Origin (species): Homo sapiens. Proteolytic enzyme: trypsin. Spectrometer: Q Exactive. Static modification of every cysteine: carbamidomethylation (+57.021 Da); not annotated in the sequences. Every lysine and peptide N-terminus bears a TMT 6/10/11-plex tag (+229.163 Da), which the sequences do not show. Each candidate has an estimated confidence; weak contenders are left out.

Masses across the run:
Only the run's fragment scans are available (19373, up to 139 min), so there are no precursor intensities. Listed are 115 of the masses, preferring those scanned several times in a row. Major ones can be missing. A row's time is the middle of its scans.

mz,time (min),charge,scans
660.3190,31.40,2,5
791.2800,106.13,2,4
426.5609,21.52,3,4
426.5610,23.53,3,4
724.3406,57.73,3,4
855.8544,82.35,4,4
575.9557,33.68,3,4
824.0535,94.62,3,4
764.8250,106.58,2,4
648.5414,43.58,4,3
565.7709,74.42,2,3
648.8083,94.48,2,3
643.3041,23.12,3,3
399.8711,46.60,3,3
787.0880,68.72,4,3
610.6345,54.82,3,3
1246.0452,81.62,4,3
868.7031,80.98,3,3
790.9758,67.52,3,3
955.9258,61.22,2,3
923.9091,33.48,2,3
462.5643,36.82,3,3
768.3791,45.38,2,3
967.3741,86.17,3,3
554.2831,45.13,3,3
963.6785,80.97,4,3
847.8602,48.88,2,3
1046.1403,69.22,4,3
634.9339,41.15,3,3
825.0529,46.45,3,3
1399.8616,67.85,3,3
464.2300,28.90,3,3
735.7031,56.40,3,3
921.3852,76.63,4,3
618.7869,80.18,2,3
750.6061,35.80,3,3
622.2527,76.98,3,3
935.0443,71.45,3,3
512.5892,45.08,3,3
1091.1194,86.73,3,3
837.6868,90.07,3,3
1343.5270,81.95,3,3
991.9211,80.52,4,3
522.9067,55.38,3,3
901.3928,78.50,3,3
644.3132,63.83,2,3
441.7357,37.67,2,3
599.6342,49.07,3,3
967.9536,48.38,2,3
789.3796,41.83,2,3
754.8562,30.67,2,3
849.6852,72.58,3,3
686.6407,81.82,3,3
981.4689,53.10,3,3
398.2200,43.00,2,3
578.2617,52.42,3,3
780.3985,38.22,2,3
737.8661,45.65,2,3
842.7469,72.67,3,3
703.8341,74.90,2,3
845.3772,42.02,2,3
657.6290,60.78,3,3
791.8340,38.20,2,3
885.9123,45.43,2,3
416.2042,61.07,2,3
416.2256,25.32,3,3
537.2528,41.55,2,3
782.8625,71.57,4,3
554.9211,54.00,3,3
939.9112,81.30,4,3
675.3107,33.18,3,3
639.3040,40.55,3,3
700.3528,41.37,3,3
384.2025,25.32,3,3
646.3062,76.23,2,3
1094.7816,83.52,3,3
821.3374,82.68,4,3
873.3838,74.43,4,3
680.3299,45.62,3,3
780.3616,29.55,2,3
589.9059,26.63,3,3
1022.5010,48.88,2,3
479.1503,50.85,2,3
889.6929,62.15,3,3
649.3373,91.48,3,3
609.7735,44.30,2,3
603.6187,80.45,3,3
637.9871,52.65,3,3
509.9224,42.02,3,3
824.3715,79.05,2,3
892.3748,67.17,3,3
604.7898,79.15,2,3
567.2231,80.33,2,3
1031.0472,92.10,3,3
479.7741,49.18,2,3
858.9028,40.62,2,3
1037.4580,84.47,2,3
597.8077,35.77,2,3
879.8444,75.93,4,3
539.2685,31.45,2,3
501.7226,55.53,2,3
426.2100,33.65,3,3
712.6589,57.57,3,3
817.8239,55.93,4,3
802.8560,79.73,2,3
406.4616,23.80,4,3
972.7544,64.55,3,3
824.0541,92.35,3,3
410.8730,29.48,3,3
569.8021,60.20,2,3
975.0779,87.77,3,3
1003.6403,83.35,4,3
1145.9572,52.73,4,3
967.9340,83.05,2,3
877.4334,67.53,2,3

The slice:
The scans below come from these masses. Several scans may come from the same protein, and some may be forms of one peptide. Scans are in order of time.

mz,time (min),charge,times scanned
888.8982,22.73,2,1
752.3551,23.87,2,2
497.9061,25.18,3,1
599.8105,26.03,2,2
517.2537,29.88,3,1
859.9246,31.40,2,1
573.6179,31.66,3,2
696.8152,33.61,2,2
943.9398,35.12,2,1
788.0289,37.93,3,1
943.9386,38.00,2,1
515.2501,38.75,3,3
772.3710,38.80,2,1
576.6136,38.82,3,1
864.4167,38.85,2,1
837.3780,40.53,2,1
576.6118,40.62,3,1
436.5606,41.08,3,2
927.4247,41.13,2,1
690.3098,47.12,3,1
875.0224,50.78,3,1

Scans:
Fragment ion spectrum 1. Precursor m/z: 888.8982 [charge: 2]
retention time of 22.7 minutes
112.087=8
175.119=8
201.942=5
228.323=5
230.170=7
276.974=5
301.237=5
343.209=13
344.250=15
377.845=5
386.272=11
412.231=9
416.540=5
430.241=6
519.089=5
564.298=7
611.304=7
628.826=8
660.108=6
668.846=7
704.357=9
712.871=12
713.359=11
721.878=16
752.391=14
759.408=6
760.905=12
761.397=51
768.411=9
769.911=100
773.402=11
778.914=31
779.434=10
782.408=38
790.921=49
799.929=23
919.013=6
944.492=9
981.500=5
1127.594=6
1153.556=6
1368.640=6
Interpretation: RGGSGYHS[Phospho]RS[Phospho]PAR
Confidence: medium
Other candidates: RGGS[Phospho]GYHSRS[Phospho]PAR (very low)
Source protein: Serine/arginine repetitive matrix protein 2 (SRRM2, Q9UQ35), if the peptide is right
Interpreted peaks under the best match: 343.209 [y3]; 386.272 [b1]; 412.231 [y4-H3PO4]; 944.492 [b7]; 175.119 [y1]; 112.087 [immonium R-NH3]; 230.170 [intact tag]

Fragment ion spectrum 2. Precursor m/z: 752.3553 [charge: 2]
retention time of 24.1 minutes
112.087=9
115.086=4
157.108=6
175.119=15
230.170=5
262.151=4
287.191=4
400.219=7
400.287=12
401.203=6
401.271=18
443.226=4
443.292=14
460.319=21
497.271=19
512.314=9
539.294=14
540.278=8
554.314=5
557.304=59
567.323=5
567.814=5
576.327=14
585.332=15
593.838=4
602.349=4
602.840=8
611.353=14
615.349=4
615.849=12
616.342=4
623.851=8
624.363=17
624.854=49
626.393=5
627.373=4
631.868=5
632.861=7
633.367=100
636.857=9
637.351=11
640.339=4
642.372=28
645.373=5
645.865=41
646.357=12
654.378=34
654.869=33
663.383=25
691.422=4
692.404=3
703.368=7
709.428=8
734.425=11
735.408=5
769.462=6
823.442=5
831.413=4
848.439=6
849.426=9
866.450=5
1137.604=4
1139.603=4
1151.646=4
Interpretation: GRS[Phospho]RT[Phospho]PPTSR
Confidence: high
Source protein: Serine/arginine repetitive matrix protein 2 (SRRM2, Q9UQ35)
Interpreted peaks: 557.304 [y5]; 175.119 [y1]; 443.292 [b2]; 539.294 [y5-H2O]; 849.426 [b5-H3PO4]; 112.087 [immonium R-NH3]; 512.314 [b3-H3PO4]; 540.278 [y5-NH3]; 703.368 [precursor-H3PO4 2+]; 157.108 [y1-H2O]; 230.170 [intact tag]; 443.226 [y4-NH3]; 262.151 [y2]; 287.191 [b1]; 640.339 [y6-H3PO4]

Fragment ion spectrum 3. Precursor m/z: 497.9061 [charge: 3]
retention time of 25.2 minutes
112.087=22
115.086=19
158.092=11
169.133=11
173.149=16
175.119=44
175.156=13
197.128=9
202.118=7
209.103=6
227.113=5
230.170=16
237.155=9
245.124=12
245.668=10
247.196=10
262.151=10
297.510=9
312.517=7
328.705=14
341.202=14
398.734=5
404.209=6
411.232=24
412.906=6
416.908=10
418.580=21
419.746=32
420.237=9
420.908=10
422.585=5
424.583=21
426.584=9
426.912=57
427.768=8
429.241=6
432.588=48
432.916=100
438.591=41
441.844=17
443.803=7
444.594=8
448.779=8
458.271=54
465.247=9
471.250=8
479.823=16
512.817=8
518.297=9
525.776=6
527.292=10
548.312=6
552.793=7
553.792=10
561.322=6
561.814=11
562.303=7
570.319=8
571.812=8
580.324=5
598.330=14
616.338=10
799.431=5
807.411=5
Interpretation: S[Phospho]RSRAS[Phospho]PVSR
Confidence: low
Other candidates: SRS[Phospho]RAS[Phospho]PVSR (low)
Source protein: Serine/arginine repetitive matrix protein 2 (SRRM2, Q9UQ35)
Interpreted peaks under the best match: 458.271 [y4]; 175.119 [y1]; 112.087 [immonium R-NH3]; 230.170 [intact tag]; 598.330 [y6-H3PO4]; 245.124 [y2-NH3]; 158.092 [y1-NH3]; 527.292 [y5-H3PO4]; 262.151 [y2]; 465.247 [precursor-H3PO4 3+]

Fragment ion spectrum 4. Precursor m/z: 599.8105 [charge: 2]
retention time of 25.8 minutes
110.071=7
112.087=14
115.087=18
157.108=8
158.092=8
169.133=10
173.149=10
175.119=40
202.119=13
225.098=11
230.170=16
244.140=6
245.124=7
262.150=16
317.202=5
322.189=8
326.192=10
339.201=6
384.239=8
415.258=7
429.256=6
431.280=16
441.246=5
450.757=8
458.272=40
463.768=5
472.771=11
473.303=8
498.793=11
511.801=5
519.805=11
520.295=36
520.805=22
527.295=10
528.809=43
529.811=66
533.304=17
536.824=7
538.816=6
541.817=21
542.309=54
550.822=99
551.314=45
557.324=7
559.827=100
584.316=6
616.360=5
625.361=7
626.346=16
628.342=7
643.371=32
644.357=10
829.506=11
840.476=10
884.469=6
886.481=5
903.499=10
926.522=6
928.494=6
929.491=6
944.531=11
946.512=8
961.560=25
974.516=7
Interpretation: SRTS[Phospho]PVSR
Confidence: high
Source protein: Serine/arginine repetitive matrix protein 2 (SRRM2, Q9UQ35)
Interpreted peaks: 550.822 [precursor-H3PO4 2+]; 458.272 [y4]; 175.119 [y1]; 643.371 [b4-H3PO4]; 230.170 [intact tag]; 262.150 [y2]; 112.087 [immonium R-NH3]; 527.295 [y5-H3PO4]; 322.189 [b4-H3PO4 2+]; 158.092 [y1-NH3]; 473.303 [b2]; 157.108 [y1-H2O]; 557.324 [b3-NH3]; 245.124 [y2-NH3]; 628.342 [y6-H3PO4]; 926.522 [b7-H3PO4]; 244.140 [y2-H2O]; 317.202 [b1]; 463.768 [b7-H3PO4 2+]; 441.246 [y4-NH3]

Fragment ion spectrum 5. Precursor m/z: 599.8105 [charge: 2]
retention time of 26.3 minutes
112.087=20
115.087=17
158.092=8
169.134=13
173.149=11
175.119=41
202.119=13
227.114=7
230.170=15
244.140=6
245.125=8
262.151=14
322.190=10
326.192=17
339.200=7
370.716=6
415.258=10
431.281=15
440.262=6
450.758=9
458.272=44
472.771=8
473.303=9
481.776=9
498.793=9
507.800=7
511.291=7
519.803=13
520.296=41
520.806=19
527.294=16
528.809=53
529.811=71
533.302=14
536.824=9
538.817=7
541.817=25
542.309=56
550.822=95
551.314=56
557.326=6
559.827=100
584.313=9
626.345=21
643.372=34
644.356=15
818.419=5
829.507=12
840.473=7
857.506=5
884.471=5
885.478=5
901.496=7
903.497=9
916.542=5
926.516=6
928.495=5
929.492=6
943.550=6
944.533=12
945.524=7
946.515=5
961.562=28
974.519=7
The same precursor as scan 4. The peaks in common include scan 4's b2, y1, y2 and y4.
Interpretation: SRTS[Phospho]PVSR
Confidence: high
Source protein: Serine/arginine repetitive matrix protein 2 (SRRM2, Q9UQ35)
Interpreted peaks: 550.822 [precursor-H3PO4 2+]; 458.272 [y4]; 175.119 [y1]; 643.372 [b4-H3PO4]; 112.087 [immonium R-NH3]; 527.294 [y5-H3PO4]; 230.170 [intact tag]; 262.151 [y2]; 322.190 [b4-H3PO4 2+]; 473.303 [b2]; 158.092 [y1-NH3]; 245.125 [y2-NH3]; 926.516 [b7-H3PO4]; 244.140 [y2-H2O]; 440.262 [y4-H2O]; 370.716 [b5-H3PO4 2+]; 557.326 [b3-NH3]

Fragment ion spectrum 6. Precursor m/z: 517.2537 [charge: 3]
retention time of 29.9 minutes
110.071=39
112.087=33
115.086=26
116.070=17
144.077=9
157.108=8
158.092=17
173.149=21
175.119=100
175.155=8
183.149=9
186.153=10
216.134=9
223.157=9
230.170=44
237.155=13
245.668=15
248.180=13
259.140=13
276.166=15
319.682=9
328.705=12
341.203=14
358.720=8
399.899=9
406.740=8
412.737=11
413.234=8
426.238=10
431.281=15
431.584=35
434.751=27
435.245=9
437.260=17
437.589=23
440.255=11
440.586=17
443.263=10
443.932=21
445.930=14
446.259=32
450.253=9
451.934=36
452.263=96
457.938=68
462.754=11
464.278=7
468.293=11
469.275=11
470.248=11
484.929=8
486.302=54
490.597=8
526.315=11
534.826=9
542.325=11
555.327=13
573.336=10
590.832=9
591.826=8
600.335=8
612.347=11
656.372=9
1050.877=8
Interpretation: SRS[Phospho]RTS[Phospho]PITR
Confidence: very low
Other candidates: S[Phospho]RSRTS[Phospho]PITR (very low); SRS[Phospho]RT[Phospho]SPITR (very low); S[Phospho]RSRT[Phospho]SPITR (very low)
Source protein: Serine/arginine repetitive matrix protein 2 (SRRM2, Q9UQ35)
Interpreted peaks under the best match: 175.119 [y1]; 486.302 [y4]; 230.170 [intact tag]; 112.087 [immonium R-NH3]; 158.092 [y1-NH3]; 276.166 [y2]; 237.155 [b2 2+]; 259.140 [y2-NH3]; 555.327 [y5-H3PO4]; 469.275 [y4-NH3]; 542.325 [b3-H3PO4]; 468.293 [y4-H2O]; 656.372 [y6-H3PO4]; 406.740 [y7-H3PO4 2+]; 157.108 [y1-H2O]

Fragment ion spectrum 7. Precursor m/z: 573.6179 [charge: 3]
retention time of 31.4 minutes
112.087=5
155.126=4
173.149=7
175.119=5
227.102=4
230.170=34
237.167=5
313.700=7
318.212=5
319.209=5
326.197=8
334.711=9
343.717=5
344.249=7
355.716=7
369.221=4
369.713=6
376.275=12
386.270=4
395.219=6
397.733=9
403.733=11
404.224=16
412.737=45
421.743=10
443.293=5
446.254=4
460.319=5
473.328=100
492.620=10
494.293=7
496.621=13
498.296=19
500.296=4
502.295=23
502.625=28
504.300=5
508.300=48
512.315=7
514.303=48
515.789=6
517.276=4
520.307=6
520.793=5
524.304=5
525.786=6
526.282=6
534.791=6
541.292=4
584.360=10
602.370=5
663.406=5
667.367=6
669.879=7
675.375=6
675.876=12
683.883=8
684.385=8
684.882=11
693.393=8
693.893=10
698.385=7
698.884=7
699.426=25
Interpretation: RGS[Phospho]RSS[Phospho]PEPK
Confidence: low
Other candidates: RGSRS[Phospho]S[Phospho]PEPK (very low); RGS[Phospho]RS[Phospho]SPEPK (very low)
Source protein: Serine/arginine repetitive matrix protein 2 (SRRM2, Q9UQ35)
Interpreted peaks under the best match: 473.328 [y2]; 230.170 [intact tag]; 699.426 [y4]; 376.275 [y1]; 584.360 [y3-H2O]; 334.711 [b4-H3PO4 2+]; 512.315 [b3-H3PO4]; 112.087 [immonium R-NH3]; 237.167 [y2 2+]; 443.293 [b2]; 602.370 [y3]; 386.270 [b1]

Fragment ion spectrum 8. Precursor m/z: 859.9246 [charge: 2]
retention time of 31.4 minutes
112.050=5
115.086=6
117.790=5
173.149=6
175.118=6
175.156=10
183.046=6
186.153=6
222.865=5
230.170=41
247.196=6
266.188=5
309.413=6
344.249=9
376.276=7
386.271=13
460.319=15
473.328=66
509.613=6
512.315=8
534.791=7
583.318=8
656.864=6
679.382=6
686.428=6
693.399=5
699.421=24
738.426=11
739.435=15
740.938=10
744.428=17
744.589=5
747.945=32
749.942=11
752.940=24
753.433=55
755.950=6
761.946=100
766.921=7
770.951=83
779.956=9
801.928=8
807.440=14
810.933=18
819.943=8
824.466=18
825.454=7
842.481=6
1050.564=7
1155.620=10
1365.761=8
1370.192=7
Interpretation: RGSRS[Phospho]S[Phospho]PEPK
Confidence: low
Other candidates: RGS[Phospho]RS[Phospho]SPEPK (very low); RGS[Phospho]RSS[Phospho]PEPK (very low)
Source protein: Serine/arginine repetitive matrix protein 2 (SRRM2, Q9UQ35)
Interpreted peaks under the best match: 473.328 [y2]; 230.170 [intact tag]; 699.421 [y4]; 810.933 [precursor-H3PO4 2+]; 386.271 [b1]; 512.315 [b3-H2O]; 376.276 [y1]; 686.428 [b4]

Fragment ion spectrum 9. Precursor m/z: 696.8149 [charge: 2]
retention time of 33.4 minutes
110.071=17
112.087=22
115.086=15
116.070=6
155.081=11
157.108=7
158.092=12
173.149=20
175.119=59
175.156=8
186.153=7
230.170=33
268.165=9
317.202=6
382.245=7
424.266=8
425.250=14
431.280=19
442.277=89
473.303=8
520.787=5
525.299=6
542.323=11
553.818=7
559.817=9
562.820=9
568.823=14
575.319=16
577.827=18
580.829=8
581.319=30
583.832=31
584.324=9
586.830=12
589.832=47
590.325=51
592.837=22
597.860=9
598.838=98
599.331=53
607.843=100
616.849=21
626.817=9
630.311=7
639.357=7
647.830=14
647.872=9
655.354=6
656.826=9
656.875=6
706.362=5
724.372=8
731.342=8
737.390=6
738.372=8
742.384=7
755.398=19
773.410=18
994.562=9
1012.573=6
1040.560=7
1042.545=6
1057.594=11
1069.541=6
Interpretation: SRS[Phospho]GSS[Phospho]PGLR
Confidence: medium
Other candidates: S[Phospho]RSGSS[Phospho]PGLR (very low)
Source protein: Serine/arginine repetitive matrix protein 2 (SRRM2, Q9UQ35)
Interpreted peaks under the best match: 442.277 [y4]; 175.119 [y1]; 230.170 [intact tag]; 112.087 [immonium R-NH3]; 647.830 [precursor-H3PO4 2+]; 425.250 [y4-NH3]; 158.092 [y1-NH3]; 542.323 [b3-H3PO4]; 473.303 [b2]; 424.266 [y4-H2O]; 157.108 [y1-H2O]; 655.354 [y7-H3PO4]; 317.202 [b1]

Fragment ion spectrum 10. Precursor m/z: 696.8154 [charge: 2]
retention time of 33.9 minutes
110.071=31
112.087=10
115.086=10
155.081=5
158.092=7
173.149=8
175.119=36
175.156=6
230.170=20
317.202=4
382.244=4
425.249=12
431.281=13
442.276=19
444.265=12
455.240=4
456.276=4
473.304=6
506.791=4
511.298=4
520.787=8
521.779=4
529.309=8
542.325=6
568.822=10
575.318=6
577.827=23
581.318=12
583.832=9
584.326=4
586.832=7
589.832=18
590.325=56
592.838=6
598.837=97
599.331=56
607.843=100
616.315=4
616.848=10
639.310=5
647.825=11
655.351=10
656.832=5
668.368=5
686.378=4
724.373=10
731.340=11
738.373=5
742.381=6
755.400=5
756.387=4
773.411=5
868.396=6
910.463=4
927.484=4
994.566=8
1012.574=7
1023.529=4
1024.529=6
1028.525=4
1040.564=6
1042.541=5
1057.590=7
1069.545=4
Interpretation: SRS[Phospho]GSS[Phospho]PGLR
Confidence: medium
Other candidates: SRS[Phospho]GS[Phospho]SPGLR (very low)
Source protein: Serine/arginine repetitive matrix protein 2 (SRRM2, Q9UQ35)
Interpreted peaks under the best match: 175.119 [y1]; 230.170 [intact tag]; 442.276 [y4]; 425.249 [y4-NH3]; 647.825 [precursor-H3PO4 2+]; 655.351 [y7-H3PO4]; 112.087 [immonium R-NH3]; 158.092 [y1-NH3]; 542.325 [b3-H3PO4]; 473.304 [b2]; 456.276 [b2-NH3]; 511.298 [y5-H3PO4]; 317.202 [b1]; 686.378 [b5-H3PO4]

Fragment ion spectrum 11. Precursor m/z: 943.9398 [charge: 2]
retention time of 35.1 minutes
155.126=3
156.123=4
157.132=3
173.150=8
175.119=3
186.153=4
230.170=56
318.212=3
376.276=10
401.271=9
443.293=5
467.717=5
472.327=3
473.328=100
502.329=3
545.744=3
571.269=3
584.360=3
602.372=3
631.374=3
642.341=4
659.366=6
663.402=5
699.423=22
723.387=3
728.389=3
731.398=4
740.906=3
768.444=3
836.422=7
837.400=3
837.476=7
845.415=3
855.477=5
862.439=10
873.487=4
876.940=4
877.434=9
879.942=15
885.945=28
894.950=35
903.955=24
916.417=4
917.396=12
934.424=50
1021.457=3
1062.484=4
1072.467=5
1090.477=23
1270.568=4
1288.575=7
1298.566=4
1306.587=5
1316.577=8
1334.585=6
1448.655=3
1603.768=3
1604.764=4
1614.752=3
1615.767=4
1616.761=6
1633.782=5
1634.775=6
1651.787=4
Interpretation: GRSECDSS[Phospho]PEPK
Confidence: high
Source protein: Serine/arginine repetitive matrix protein 2 (SRRM2, Q9UQ35)
Interpreted peaks: 473.328 [y2]; 230.170 [intact tag]; 934.424 [b6]; 894.950 [precursor-H3PO4 2+]; 1090.477 [b8-H3PO4]; 699.423 [y4]; 917.396 [b6-NH3]; 376.276 [y1]; 1316.577 [b10-H3PO4]; 659.366 [b4]; 443.293 [b2]; 855.477 [y6-H3PO4]; 467.717 [b6 2+]; 916.417 [b6-H2O]; 642.341 [b4-NH3]; 545.744 [b8-H3PO4 2+]; 584.360 [y3-H2O]; 502.329 [a3]; 602.372 [y3]; 768.444 [y5-H3PO4]; 1021.457 [b7]; 631.374 [a4]

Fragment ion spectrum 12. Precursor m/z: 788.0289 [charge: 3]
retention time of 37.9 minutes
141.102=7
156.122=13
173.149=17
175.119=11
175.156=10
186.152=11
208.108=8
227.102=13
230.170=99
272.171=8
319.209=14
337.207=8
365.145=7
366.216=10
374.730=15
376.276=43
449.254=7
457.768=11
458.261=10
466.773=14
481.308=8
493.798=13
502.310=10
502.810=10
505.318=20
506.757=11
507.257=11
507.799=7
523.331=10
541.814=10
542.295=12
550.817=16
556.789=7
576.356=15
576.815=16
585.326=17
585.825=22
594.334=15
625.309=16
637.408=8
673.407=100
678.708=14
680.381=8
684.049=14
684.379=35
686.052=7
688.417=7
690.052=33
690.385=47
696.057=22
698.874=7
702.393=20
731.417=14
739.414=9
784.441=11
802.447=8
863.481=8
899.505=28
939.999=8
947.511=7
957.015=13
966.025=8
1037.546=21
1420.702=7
Interpretation: HRRS[Phospho]PSVS[Phospho]S[Phospho]PEPAEK
Confidence: low
Other candidates: HRRS[Phospho]PS[Phospho]VSS[Phospho]PEPAEK (very low); HRRS[Phospho]PS[Phospho]VS[Phospho]SPEPAEK (very low)
Source protein: Serine/arginine repetitive matrix protein 2 (SRRM2, Q9UQ35)
Interpreted peaks under the best match: 673.407 [y4]; 230.170 [intact tag]; 376.276 [y1]; 899.505 [y6]; 505.318 [y2]; 374.730 [b4-H3PO4 2+]; 576.356 [y3]; 466.773 [b6-H3PO4 2+]; 784.441 [y5-H2O]; 507.257 [b6-H2O 2+ isotope]; 506.757 [b6-H2O 2+]; 523.331 [b2]; 802.447 [y5]; 337.207 [y4 2+]

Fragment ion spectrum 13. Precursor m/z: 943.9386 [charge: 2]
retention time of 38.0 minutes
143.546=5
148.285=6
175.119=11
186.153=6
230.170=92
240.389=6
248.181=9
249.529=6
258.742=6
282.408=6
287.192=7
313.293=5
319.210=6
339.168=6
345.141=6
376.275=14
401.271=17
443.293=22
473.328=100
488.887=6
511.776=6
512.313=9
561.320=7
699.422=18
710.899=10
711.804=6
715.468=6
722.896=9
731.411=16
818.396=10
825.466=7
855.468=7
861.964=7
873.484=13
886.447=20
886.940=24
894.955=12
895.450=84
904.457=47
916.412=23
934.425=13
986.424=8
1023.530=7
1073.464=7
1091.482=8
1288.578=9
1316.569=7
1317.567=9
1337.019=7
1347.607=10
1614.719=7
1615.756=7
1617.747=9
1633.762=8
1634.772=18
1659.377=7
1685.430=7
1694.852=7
Same precursor as scan 11, but 3 min later. A modification may sit on another residue here, which would move the fragments between the two sites. Shared peaks include scan 11's b2, y1, y2 and y4.
Interpretation: GRS[Phospho]ECDSSPEPK
Confidence: low
Other candidates: GRSECDSS[Phospho]PEPK (very low); GRSECDS[Phospho]SPEPK (very low)
Source protein: Serine/arginine repetitive matrix protein 2 (SRRM2, Q9UQ35)
Interpreted peaks under the best match: 473.328 [y2]; 230.170 [intact tag]; 916.412 [b6-H3PO4]; 443.293 [b2]; 699.422 [y4]; 376.275 [y1]; 873.484 [y6]; 894.955 [precursor-H3PO4 2+]; 512.313 [b3-H3PO4]; 1317.567 [b10-H3PO4 isotope]; 287.192 [b1]; 1316.569 [b10-H3PO4]

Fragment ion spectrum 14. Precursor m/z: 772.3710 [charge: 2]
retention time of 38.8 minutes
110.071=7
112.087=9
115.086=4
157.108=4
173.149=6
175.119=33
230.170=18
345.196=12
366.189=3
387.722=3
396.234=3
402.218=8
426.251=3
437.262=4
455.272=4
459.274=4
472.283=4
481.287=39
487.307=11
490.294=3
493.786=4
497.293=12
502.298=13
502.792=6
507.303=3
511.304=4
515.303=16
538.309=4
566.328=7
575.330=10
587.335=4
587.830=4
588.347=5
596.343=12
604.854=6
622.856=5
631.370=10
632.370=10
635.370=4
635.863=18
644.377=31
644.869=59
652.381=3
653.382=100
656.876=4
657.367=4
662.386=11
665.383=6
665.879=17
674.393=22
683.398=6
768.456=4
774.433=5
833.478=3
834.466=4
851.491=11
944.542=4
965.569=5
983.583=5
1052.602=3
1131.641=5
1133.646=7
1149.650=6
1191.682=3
Interpretation: DGLPRT[Phospho]PS[Phospho]RR
Confidence: high
Source protein: Serine/arginine repetitive matrix protein 2 (SRRM2, Q9UQ35)
Interpreted peaks: 175.119 [y1]; 230.170 [intact tag]; 515.303 [b3]; 497.293 [b3-H2O]; 345.196 [b1]; 487.307 [a3]; 851.491 [b6-H3PO4]; 112.087 [immonium R-NH3]; 402.218 [b2]; 157.108 [y1-H2O]; 768.456 [b5]; 426.251 [b6-H3PO4 2+]

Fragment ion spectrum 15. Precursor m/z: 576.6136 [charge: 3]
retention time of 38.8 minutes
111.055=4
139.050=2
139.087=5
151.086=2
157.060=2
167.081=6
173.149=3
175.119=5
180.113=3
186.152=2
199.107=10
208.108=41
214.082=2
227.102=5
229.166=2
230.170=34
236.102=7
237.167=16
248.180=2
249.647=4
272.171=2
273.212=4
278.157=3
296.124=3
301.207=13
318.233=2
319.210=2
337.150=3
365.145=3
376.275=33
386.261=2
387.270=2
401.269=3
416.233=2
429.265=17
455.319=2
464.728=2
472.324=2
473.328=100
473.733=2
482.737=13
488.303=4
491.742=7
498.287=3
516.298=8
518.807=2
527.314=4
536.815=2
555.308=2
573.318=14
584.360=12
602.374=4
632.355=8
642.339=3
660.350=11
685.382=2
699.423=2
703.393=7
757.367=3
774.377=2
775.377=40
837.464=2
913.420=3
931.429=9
Interpretation: AQSGSDSS[Phospho]PEPK
Confidence: fairly high
Other candidates: AQSGSDS[Phospho]SPEPK (very low)
Source protein: Serine/arginine repetitive matrix protein 2 (SRRM2, Q9UQ35)
Interpreted peaks under the best match: 473.328 [y2]; 775.377 [b6]; 230.170 [intact tag]; 376.275 [y1]; 429.265 [b2]; 237.167 [y2 2+]; 573.318 [b4]; 301.207 [b1]; 584.360 [y3-H2O]; 660.350 [b5]; 199.107 [internal PE-CO]; 931.429 [b8-H3PO4]; 516.298 [b3]; 632.355 [a5]; 227.102 [internal PE]; 602.374 [y3]; 273.212 [a1]; 488.303 [a3]; 757.367 [b6-H2O]; 642.339 [b5-H2O]; 401.269 [a2]; 498.287 [b3-H2O]; 555.308 [b4-H2O]; 699.423 [y4]; 455.319 [y2-H2O]

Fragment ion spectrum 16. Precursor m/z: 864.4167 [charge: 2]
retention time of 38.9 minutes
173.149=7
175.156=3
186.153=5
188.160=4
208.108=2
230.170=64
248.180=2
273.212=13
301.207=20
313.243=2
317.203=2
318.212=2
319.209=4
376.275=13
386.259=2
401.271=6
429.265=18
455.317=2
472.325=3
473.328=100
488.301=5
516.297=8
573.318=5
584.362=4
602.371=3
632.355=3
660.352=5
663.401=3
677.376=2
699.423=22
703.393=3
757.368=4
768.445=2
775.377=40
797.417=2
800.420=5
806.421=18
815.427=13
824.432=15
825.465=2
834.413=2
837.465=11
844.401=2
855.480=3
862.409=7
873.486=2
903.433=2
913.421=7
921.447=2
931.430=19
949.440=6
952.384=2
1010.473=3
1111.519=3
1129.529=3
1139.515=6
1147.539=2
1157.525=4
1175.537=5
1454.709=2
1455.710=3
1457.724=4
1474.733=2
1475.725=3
Same neutral mass as scan 15, at another charge and at about the same time. Recurring here: that scan's b3, b4, b5, b6, y1, y2, y3 and y4.
Interpretation: AQSGSDSS[Phospho]PEPK
Confidence: high
Source protein: Serine/arginine repetitive matrix protein 2 (SRRM2, Q9UQ35)
Interpreted peaks: 473.328 [y2]; 230.170 [intact tag]; 775.377 [b6]; 699.423 [y4]; 301.207 [b1]; 931.430 [b8-H3PO4]; 429.265 [b2]; 273.212 [a1]; 815.427 [precursor-H3PO4 2+]; 376.275 [y1]; 516.297 [b3]; 862.409 [b7]; 401.271 [a2]; 573.318 [b4]; 488.301 [a3]; 660.352 [b5]; 757.368 [b6-H2O]; 584.362 [y3-H2O]; 1157.525 [b10-H3PO4]; 632.355 [a5]; 855.480 [y6-H3PO4]; 602.371 [y3]; 768.445 [y5-H3PO4]; 834.413 [a7]; 455.317 [y2-H2O]; 844.401 [b7-H2O]

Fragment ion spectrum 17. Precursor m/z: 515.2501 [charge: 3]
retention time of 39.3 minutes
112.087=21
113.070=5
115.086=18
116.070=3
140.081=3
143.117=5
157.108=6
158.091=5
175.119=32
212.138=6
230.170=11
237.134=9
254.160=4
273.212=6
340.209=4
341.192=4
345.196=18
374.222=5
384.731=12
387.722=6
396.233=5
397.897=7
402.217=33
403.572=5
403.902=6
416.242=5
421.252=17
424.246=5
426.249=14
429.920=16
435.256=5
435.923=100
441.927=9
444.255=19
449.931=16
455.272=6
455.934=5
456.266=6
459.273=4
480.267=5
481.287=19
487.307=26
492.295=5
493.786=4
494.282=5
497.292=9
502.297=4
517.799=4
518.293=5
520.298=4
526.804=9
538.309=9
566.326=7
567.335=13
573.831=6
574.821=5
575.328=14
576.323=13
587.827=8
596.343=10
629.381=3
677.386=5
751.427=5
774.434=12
The same neutral mass as scan 14, in a different charge state and at about the same time. The peaks in common include scan 14's b1, b2 and y1.
Interpretation: DGLPRT[Phospho]PS[Phospho]RR
Confidence: high
Source protein: Serine/arginine repetitive matrix protein 2 (SRRM2, Q9UQ35)
Interpreted peaks: 402.217 [b2]; 175.119 [y1]; 487.307 [a3]; 112.087 [immonium R-NH3]; 345.196 [b1]; 426.249 [b6-H3PO4 2+]; 384.731 [b5 2+]; 230.170 [intact tag]; 497.292 [b3-H2O]; 157.108 [y1-H2O]; 374.222 [a2]; 158.091 [y1-NH3]; 751.427 [b5-NH3]

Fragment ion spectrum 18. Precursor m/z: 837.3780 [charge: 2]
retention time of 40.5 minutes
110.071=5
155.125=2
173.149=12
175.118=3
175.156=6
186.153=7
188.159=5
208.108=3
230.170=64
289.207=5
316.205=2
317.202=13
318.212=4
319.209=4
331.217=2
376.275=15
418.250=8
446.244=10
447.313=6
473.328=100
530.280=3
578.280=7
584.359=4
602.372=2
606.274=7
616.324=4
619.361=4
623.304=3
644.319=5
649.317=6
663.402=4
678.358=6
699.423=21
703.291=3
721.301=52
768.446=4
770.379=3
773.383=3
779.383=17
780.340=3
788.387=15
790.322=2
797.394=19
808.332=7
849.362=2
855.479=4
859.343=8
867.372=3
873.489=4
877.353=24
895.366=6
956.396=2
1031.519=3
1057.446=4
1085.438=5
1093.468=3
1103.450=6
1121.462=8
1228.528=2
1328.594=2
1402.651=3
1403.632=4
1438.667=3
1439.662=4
Against scan 11, this peptide measures about 213.12 Da lighter. The peaks in common include scan 11's y1, y2, y3 and y4. Moved by the same mass: scan 11's b4 to 446.244 (b2 here), b6 to 721.301 (b4 here), b7 to 808.332 (b5 here).
Interpretation: SECDSS[Phospho]PEPK
Confidence: high
Source protein: Serine/arginine repetitive matrix protein 2 (SRRM2, Q9UQ35)
Interpreted peaks: 473.328 [y2]; 230.170 [intact tag]; 721.301 [b4]; 877.353 [b6-H3PO4]; 699.423 [y4]; 376.275 [y1]; 788.387 [precursor-H3PO4 2+]; 317.202 [b1]; 446.244 [b2]; 418.250 [a2]; 808.332 [b5]; 606.274 [b3]; 578.280 [a3]; 1103.450 [b8-H3PO4]; 289.207 [a1]; 584.359 [y3-H2O]; 855.479 [y6-H3PO4]; 768.446 [y5-H3PO4]; 703.291 [b4-H2O]; 780.340 [a5]; 790.322 [b5-H2O]; 602.372 [y3]

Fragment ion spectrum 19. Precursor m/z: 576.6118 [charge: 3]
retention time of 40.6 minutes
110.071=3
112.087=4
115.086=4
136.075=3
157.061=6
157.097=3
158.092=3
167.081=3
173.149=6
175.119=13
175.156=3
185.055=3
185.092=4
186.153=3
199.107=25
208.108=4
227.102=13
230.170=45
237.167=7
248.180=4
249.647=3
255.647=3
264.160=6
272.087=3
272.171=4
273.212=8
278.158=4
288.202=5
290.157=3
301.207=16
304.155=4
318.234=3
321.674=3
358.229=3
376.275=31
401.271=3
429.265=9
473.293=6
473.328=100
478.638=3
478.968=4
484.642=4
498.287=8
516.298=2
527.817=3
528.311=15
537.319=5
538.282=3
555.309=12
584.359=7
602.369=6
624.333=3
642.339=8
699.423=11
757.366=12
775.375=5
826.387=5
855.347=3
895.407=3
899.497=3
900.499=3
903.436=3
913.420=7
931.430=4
Same neutral mass as scan 16, in a different charge state, but 2 min later. A modification may sit on another residue here, which would move the fragments between the two sites. The peaks in common include scan 16's b1, b2, y1, y2, y3 and y4.
Interpretation: AQS[Phospho]GSDSSPEPK
Confidence: medium
Other candidates: AQSGS[Phospho]DSSPEPK (very low); AQSGSDSS[Phospho]PEPK (very low)
Source protein: Serine/arginine repetitive matrix protein 2 (SRRM2, Q9UQ35)
Interpreted peaks under the best match: 473.328 [y2]; 230.170 [intact tag]; 376.275 [y1]; 199.107 [internal PE-CO]; 301.207 [b1]; 227.102 [internal PE]; 757.366 [b6-H3PO4]; 555.309 [b4-H3PO4]; 699.423 [y4]; 429.265 [b2]; 642.339 [b5-H3PO4]; 273.212 [a1]; 498.287 [b3-H3PO4]; 237.167 [y2 2+]; 584.359 [y3-H2O]; 602.369 [y3]; 931.430 [b8-H3PO4]; 185.092 [internal SP]; 401.271 [a2]; 157.097 [internal SP-CO]; 855.347 [b6]; 167.081 [internal SP-H2O]; 538.282 [y8 2+]

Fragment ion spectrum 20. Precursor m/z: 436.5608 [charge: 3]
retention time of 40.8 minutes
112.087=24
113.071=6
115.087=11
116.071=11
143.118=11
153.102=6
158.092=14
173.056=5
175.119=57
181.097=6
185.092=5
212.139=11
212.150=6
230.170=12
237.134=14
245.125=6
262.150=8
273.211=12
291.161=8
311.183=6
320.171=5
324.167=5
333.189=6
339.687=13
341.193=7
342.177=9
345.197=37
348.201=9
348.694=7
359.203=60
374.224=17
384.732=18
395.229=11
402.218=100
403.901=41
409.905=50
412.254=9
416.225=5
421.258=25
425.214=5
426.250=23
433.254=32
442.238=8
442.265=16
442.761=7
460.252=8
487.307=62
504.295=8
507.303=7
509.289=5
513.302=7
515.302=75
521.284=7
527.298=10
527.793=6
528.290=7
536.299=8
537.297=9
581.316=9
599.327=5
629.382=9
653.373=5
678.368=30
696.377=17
Compared with scan 14, this peptide measures about 236.07 Da lighter. The peaks in common include that scan's b1, b2, b3 and y1.
Interpretation: DGLPRT[Phospho]PSR
Confidence: high
Source protein: Serine/arginine repetitive matrix protein 2 (SRRM2, Q9UQ35)
Interpreted peaks: 402.218 [b2]; 515.302 [b3]; 487.307 [a3]; 359.203 [y3]; 175.119 [y1]; 403.901 [precursor-H3PO4 3+]; 345.197 [b1]; 433.254 [y8-H3PO4 2+]; 112.087 [immonium R-NH3]; 426.250 [b6-H3PO4 2+]; 384.732 [b5 2+]; 374.224 [a2]; 158.092 [y1-NH3]; 230.170 [intact tag]; 348.201 [y6-H3PO4 2+]; 342.177 [y3-NH3]; 262.150 [y2]; 442.238 [y4-H3PO4]; 341.193 [y3-H2O]; 245.125 [y2-NH3]; 185.092 [internal PS]

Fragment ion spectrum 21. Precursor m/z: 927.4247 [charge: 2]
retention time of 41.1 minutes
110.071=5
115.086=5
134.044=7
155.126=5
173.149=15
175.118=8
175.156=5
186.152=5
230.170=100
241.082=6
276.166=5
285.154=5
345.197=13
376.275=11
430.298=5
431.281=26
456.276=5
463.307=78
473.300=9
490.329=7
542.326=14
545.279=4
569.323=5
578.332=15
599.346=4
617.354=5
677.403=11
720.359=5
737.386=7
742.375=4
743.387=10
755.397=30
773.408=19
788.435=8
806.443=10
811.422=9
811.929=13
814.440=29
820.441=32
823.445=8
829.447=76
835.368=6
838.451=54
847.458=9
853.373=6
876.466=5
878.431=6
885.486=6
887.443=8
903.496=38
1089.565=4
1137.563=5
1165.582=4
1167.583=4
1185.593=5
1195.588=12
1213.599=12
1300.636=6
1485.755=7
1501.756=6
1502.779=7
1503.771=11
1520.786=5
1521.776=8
Interpretation: SRSGS[Phospho]S[Phospho]PEVDSK
Confidence: low
Other candidates: SRS[Phospho]GSS[Phospho]PEVDSK (very low)
Source protein: Serine/arginine repetitive matrix protein 2 (SRRM2, Q9UQ35)
Interpreted peaks under the best match: 230.170 [intact tag]; 463.307 [y2]; 903.496 [y6]; 578.332 [y3]; 542.326 [b3-H2O]; 677.403 [y4]; 376.275 [y1]; 806.443 [y5]; 473.300 [b2]; 788.435 [y5-H2O]; 878.431 [precursor-H3PO4 2+]; 885.486 [y6-H2O]; 853.373 [b6-H3PO4]; 617.354 [b4]; 456.276 [b2-NH3]; 599.346 [b4-H2O]

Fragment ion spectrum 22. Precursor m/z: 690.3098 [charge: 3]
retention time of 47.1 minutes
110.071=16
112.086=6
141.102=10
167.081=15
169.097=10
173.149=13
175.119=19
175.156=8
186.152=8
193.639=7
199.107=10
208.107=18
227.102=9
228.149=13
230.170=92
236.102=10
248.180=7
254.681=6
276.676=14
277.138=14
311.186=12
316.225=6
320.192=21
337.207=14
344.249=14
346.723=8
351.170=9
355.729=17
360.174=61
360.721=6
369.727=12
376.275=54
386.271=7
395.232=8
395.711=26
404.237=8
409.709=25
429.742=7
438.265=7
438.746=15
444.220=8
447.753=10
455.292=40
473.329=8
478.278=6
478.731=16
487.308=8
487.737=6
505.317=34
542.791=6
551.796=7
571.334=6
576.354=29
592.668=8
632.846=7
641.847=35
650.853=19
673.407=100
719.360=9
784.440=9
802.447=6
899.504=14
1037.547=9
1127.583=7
Interpretation: RS[Phospho]PS[Phospho]VSS[Phospho]PEPAEK
Confidence: low
Other candidates: RS[Phospho]PS[Phospho]VS[Phospho]SPEPAEK (very low); RS[Phospho]PSVS[Phospho]S[Phospho]PEPAEK (very low)
Source protein: Serine/arginine repetitive matrix protein 2 (SRRM2, Q9UQ35)
Interpreted peaks under the best match: 673.407 [y4]; 230.170 [intact tag]; 360.174 [b4-H3PO4 2+]; 376.275 [y1]; 455.292 [b2-H3PO4]; 505.317 [y2]; 576.354 [y3]; 409.709 [b5-H3PO4 2+]; 899.504 [y6]; 277.138 [b2 2+]; 337.207 [y4 2+]; 276.676 [b3-H3PO4 2+]; 228.149 [b2-H3PO4 2+]; 199.107 [internal PE-CO]; 141.102 [internal PA-CO]; 169.097 [internal PA]; 784.440 [y5-H2O]; 227.102 [internal PE]; 487.308 [y2-H2O]; 386.271 [b1]; 193.639 [b1 2+]; 112.086 [immonium R-NH3]; 802.447 [y5]

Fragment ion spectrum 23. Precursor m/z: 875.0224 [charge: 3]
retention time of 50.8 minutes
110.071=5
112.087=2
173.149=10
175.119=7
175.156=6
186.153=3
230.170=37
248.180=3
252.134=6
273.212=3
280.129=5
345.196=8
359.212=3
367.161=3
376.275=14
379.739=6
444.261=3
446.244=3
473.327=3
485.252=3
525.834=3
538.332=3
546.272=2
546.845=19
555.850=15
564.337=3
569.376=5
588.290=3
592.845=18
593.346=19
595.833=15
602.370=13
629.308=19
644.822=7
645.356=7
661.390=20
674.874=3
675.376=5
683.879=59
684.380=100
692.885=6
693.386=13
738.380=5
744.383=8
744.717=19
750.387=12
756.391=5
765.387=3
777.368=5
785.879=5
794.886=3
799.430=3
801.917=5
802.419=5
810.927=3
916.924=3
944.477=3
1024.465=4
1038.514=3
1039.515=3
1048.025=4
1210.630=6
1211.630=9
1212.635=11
Interpretation: DGSGT[Phospho]PSRHS[Phospho]LS[Phospho]GSS[Phospho]PGMK
Confidence: very low
Other candidates: DGSGT[Phospho]PSRHSLS[Phospho]GS[Phospho]S[Phospho]PGMK (very low); DGSGT[Phospho]PSRHS[Phospho]LSGS[Phospho]S[Phospho]PGMK (very low)
Source protein: Serine/arginine repetitive matrix protein 2 (SRRM2, Q9UQ35), if the peptide is right
Interpreted peaks under the best match: 230.170 [intact tag]; 661.390 [y4]; 629.308 [b5-H3PO4]; 376.275 [y1]; 345.196 [b1]; 110.071 [immonium H]; 485.252 [b8-H3PO4 2+]; 564.337 [y3]; 546.272 [b4]; 112.087 [immonium R-NH3]

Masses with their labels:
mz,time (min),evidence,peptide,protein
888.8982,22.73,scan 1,RGGSGYHS[Phospho]RS[Phospho]PAR (uncertain),"SRRM2, if the peptide is right"
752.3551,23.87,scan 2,GRS[Phospho]RT[Phospho]PPTSR,SRRM2
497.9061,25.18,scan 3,S[Phospho]RSRAS[Phospho]PVSR (site uncertain),SRRM2
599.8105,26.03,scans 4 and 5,SRTS[Phospho]PVSR,SRRM2
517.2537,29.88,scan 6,SRS[Phospho]RTS[Phospho]PITR (site uncertain),SRRM2
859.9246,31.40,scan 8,RGSRS[Phospho]S[Phospho]PEPK (site uncertain),SRRM2
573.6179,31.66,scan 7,RGS[Phospho]RSS[Phospho]PEPK (site uncertain),SRRM2
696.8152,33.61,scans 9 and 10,SRS[Phospho]GSS[Phospho]PGLR (site uncertain),SRRM2
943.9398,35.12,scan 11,GRSECDSS[Phospho]PEPK,SRRM2
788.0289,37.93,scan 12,HRRS[Phospho]PSVS[Phospho]S[Phospho]PEPAEK (site uncertain),SRRM2
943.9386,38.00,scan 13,GRS[Phospho]ECDSSPEPK (site uncertain),SRRM2
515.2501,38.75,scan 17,DGLPRT[Phospho]PS[Phospho]RR,SRRM2
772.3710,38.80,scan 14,DGLPRT[Phospho]PS[Phospho]RR,SRRM2
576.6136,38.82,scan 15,AQSGSDSS[Phospho]PEPK (site uncertain),SRRM2
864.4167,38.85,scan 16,AQSGSDSS[Phospho]PEPK,SRRM2
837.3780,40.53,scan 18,SECDSS[Phospho]PEPK,SRRM2
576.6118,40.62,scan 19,AQS[Phospho]GSDSSPEPK (site uncertain),SRRM2
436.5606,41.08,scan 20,DGLPRT[Phospho]PSR,SRRM2
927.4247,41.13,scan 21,SRSGS[Phospho]S[Phospho]PEVDSK (site uncertain),SRRM2
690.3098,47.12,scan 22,RS[Phospho]PS[Phospho]VSS[Phospho]PEPAEK (site uncertain),SRRM2
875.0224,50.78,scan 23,DGSGT[Phospho]PSRHS[Phospho]LS[Phospho]GSS[Phospho]PGMK (only a guess),"SRRM2, if the peptide is right"

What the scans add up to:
- Scans 2, 3, 4, 5, 6, 7, 8, 9, 10, 11, 12, 13, 14, 15, 16, 17, 18, 19, 20, 21 and 22: 14 peptides of Serine/arginine repetitive matrix protein 2 (SRRM2, Q9UQ35). These scans cover residues 1429-1448, 1476-1487, 1577-1588, 1614-1625, 1670-1679, 1724-1738, 1840-1849, 1890-1897, 1911-1920 and 1970-1979 of its 2752 residues. Scans 1 and 23 may belong here too.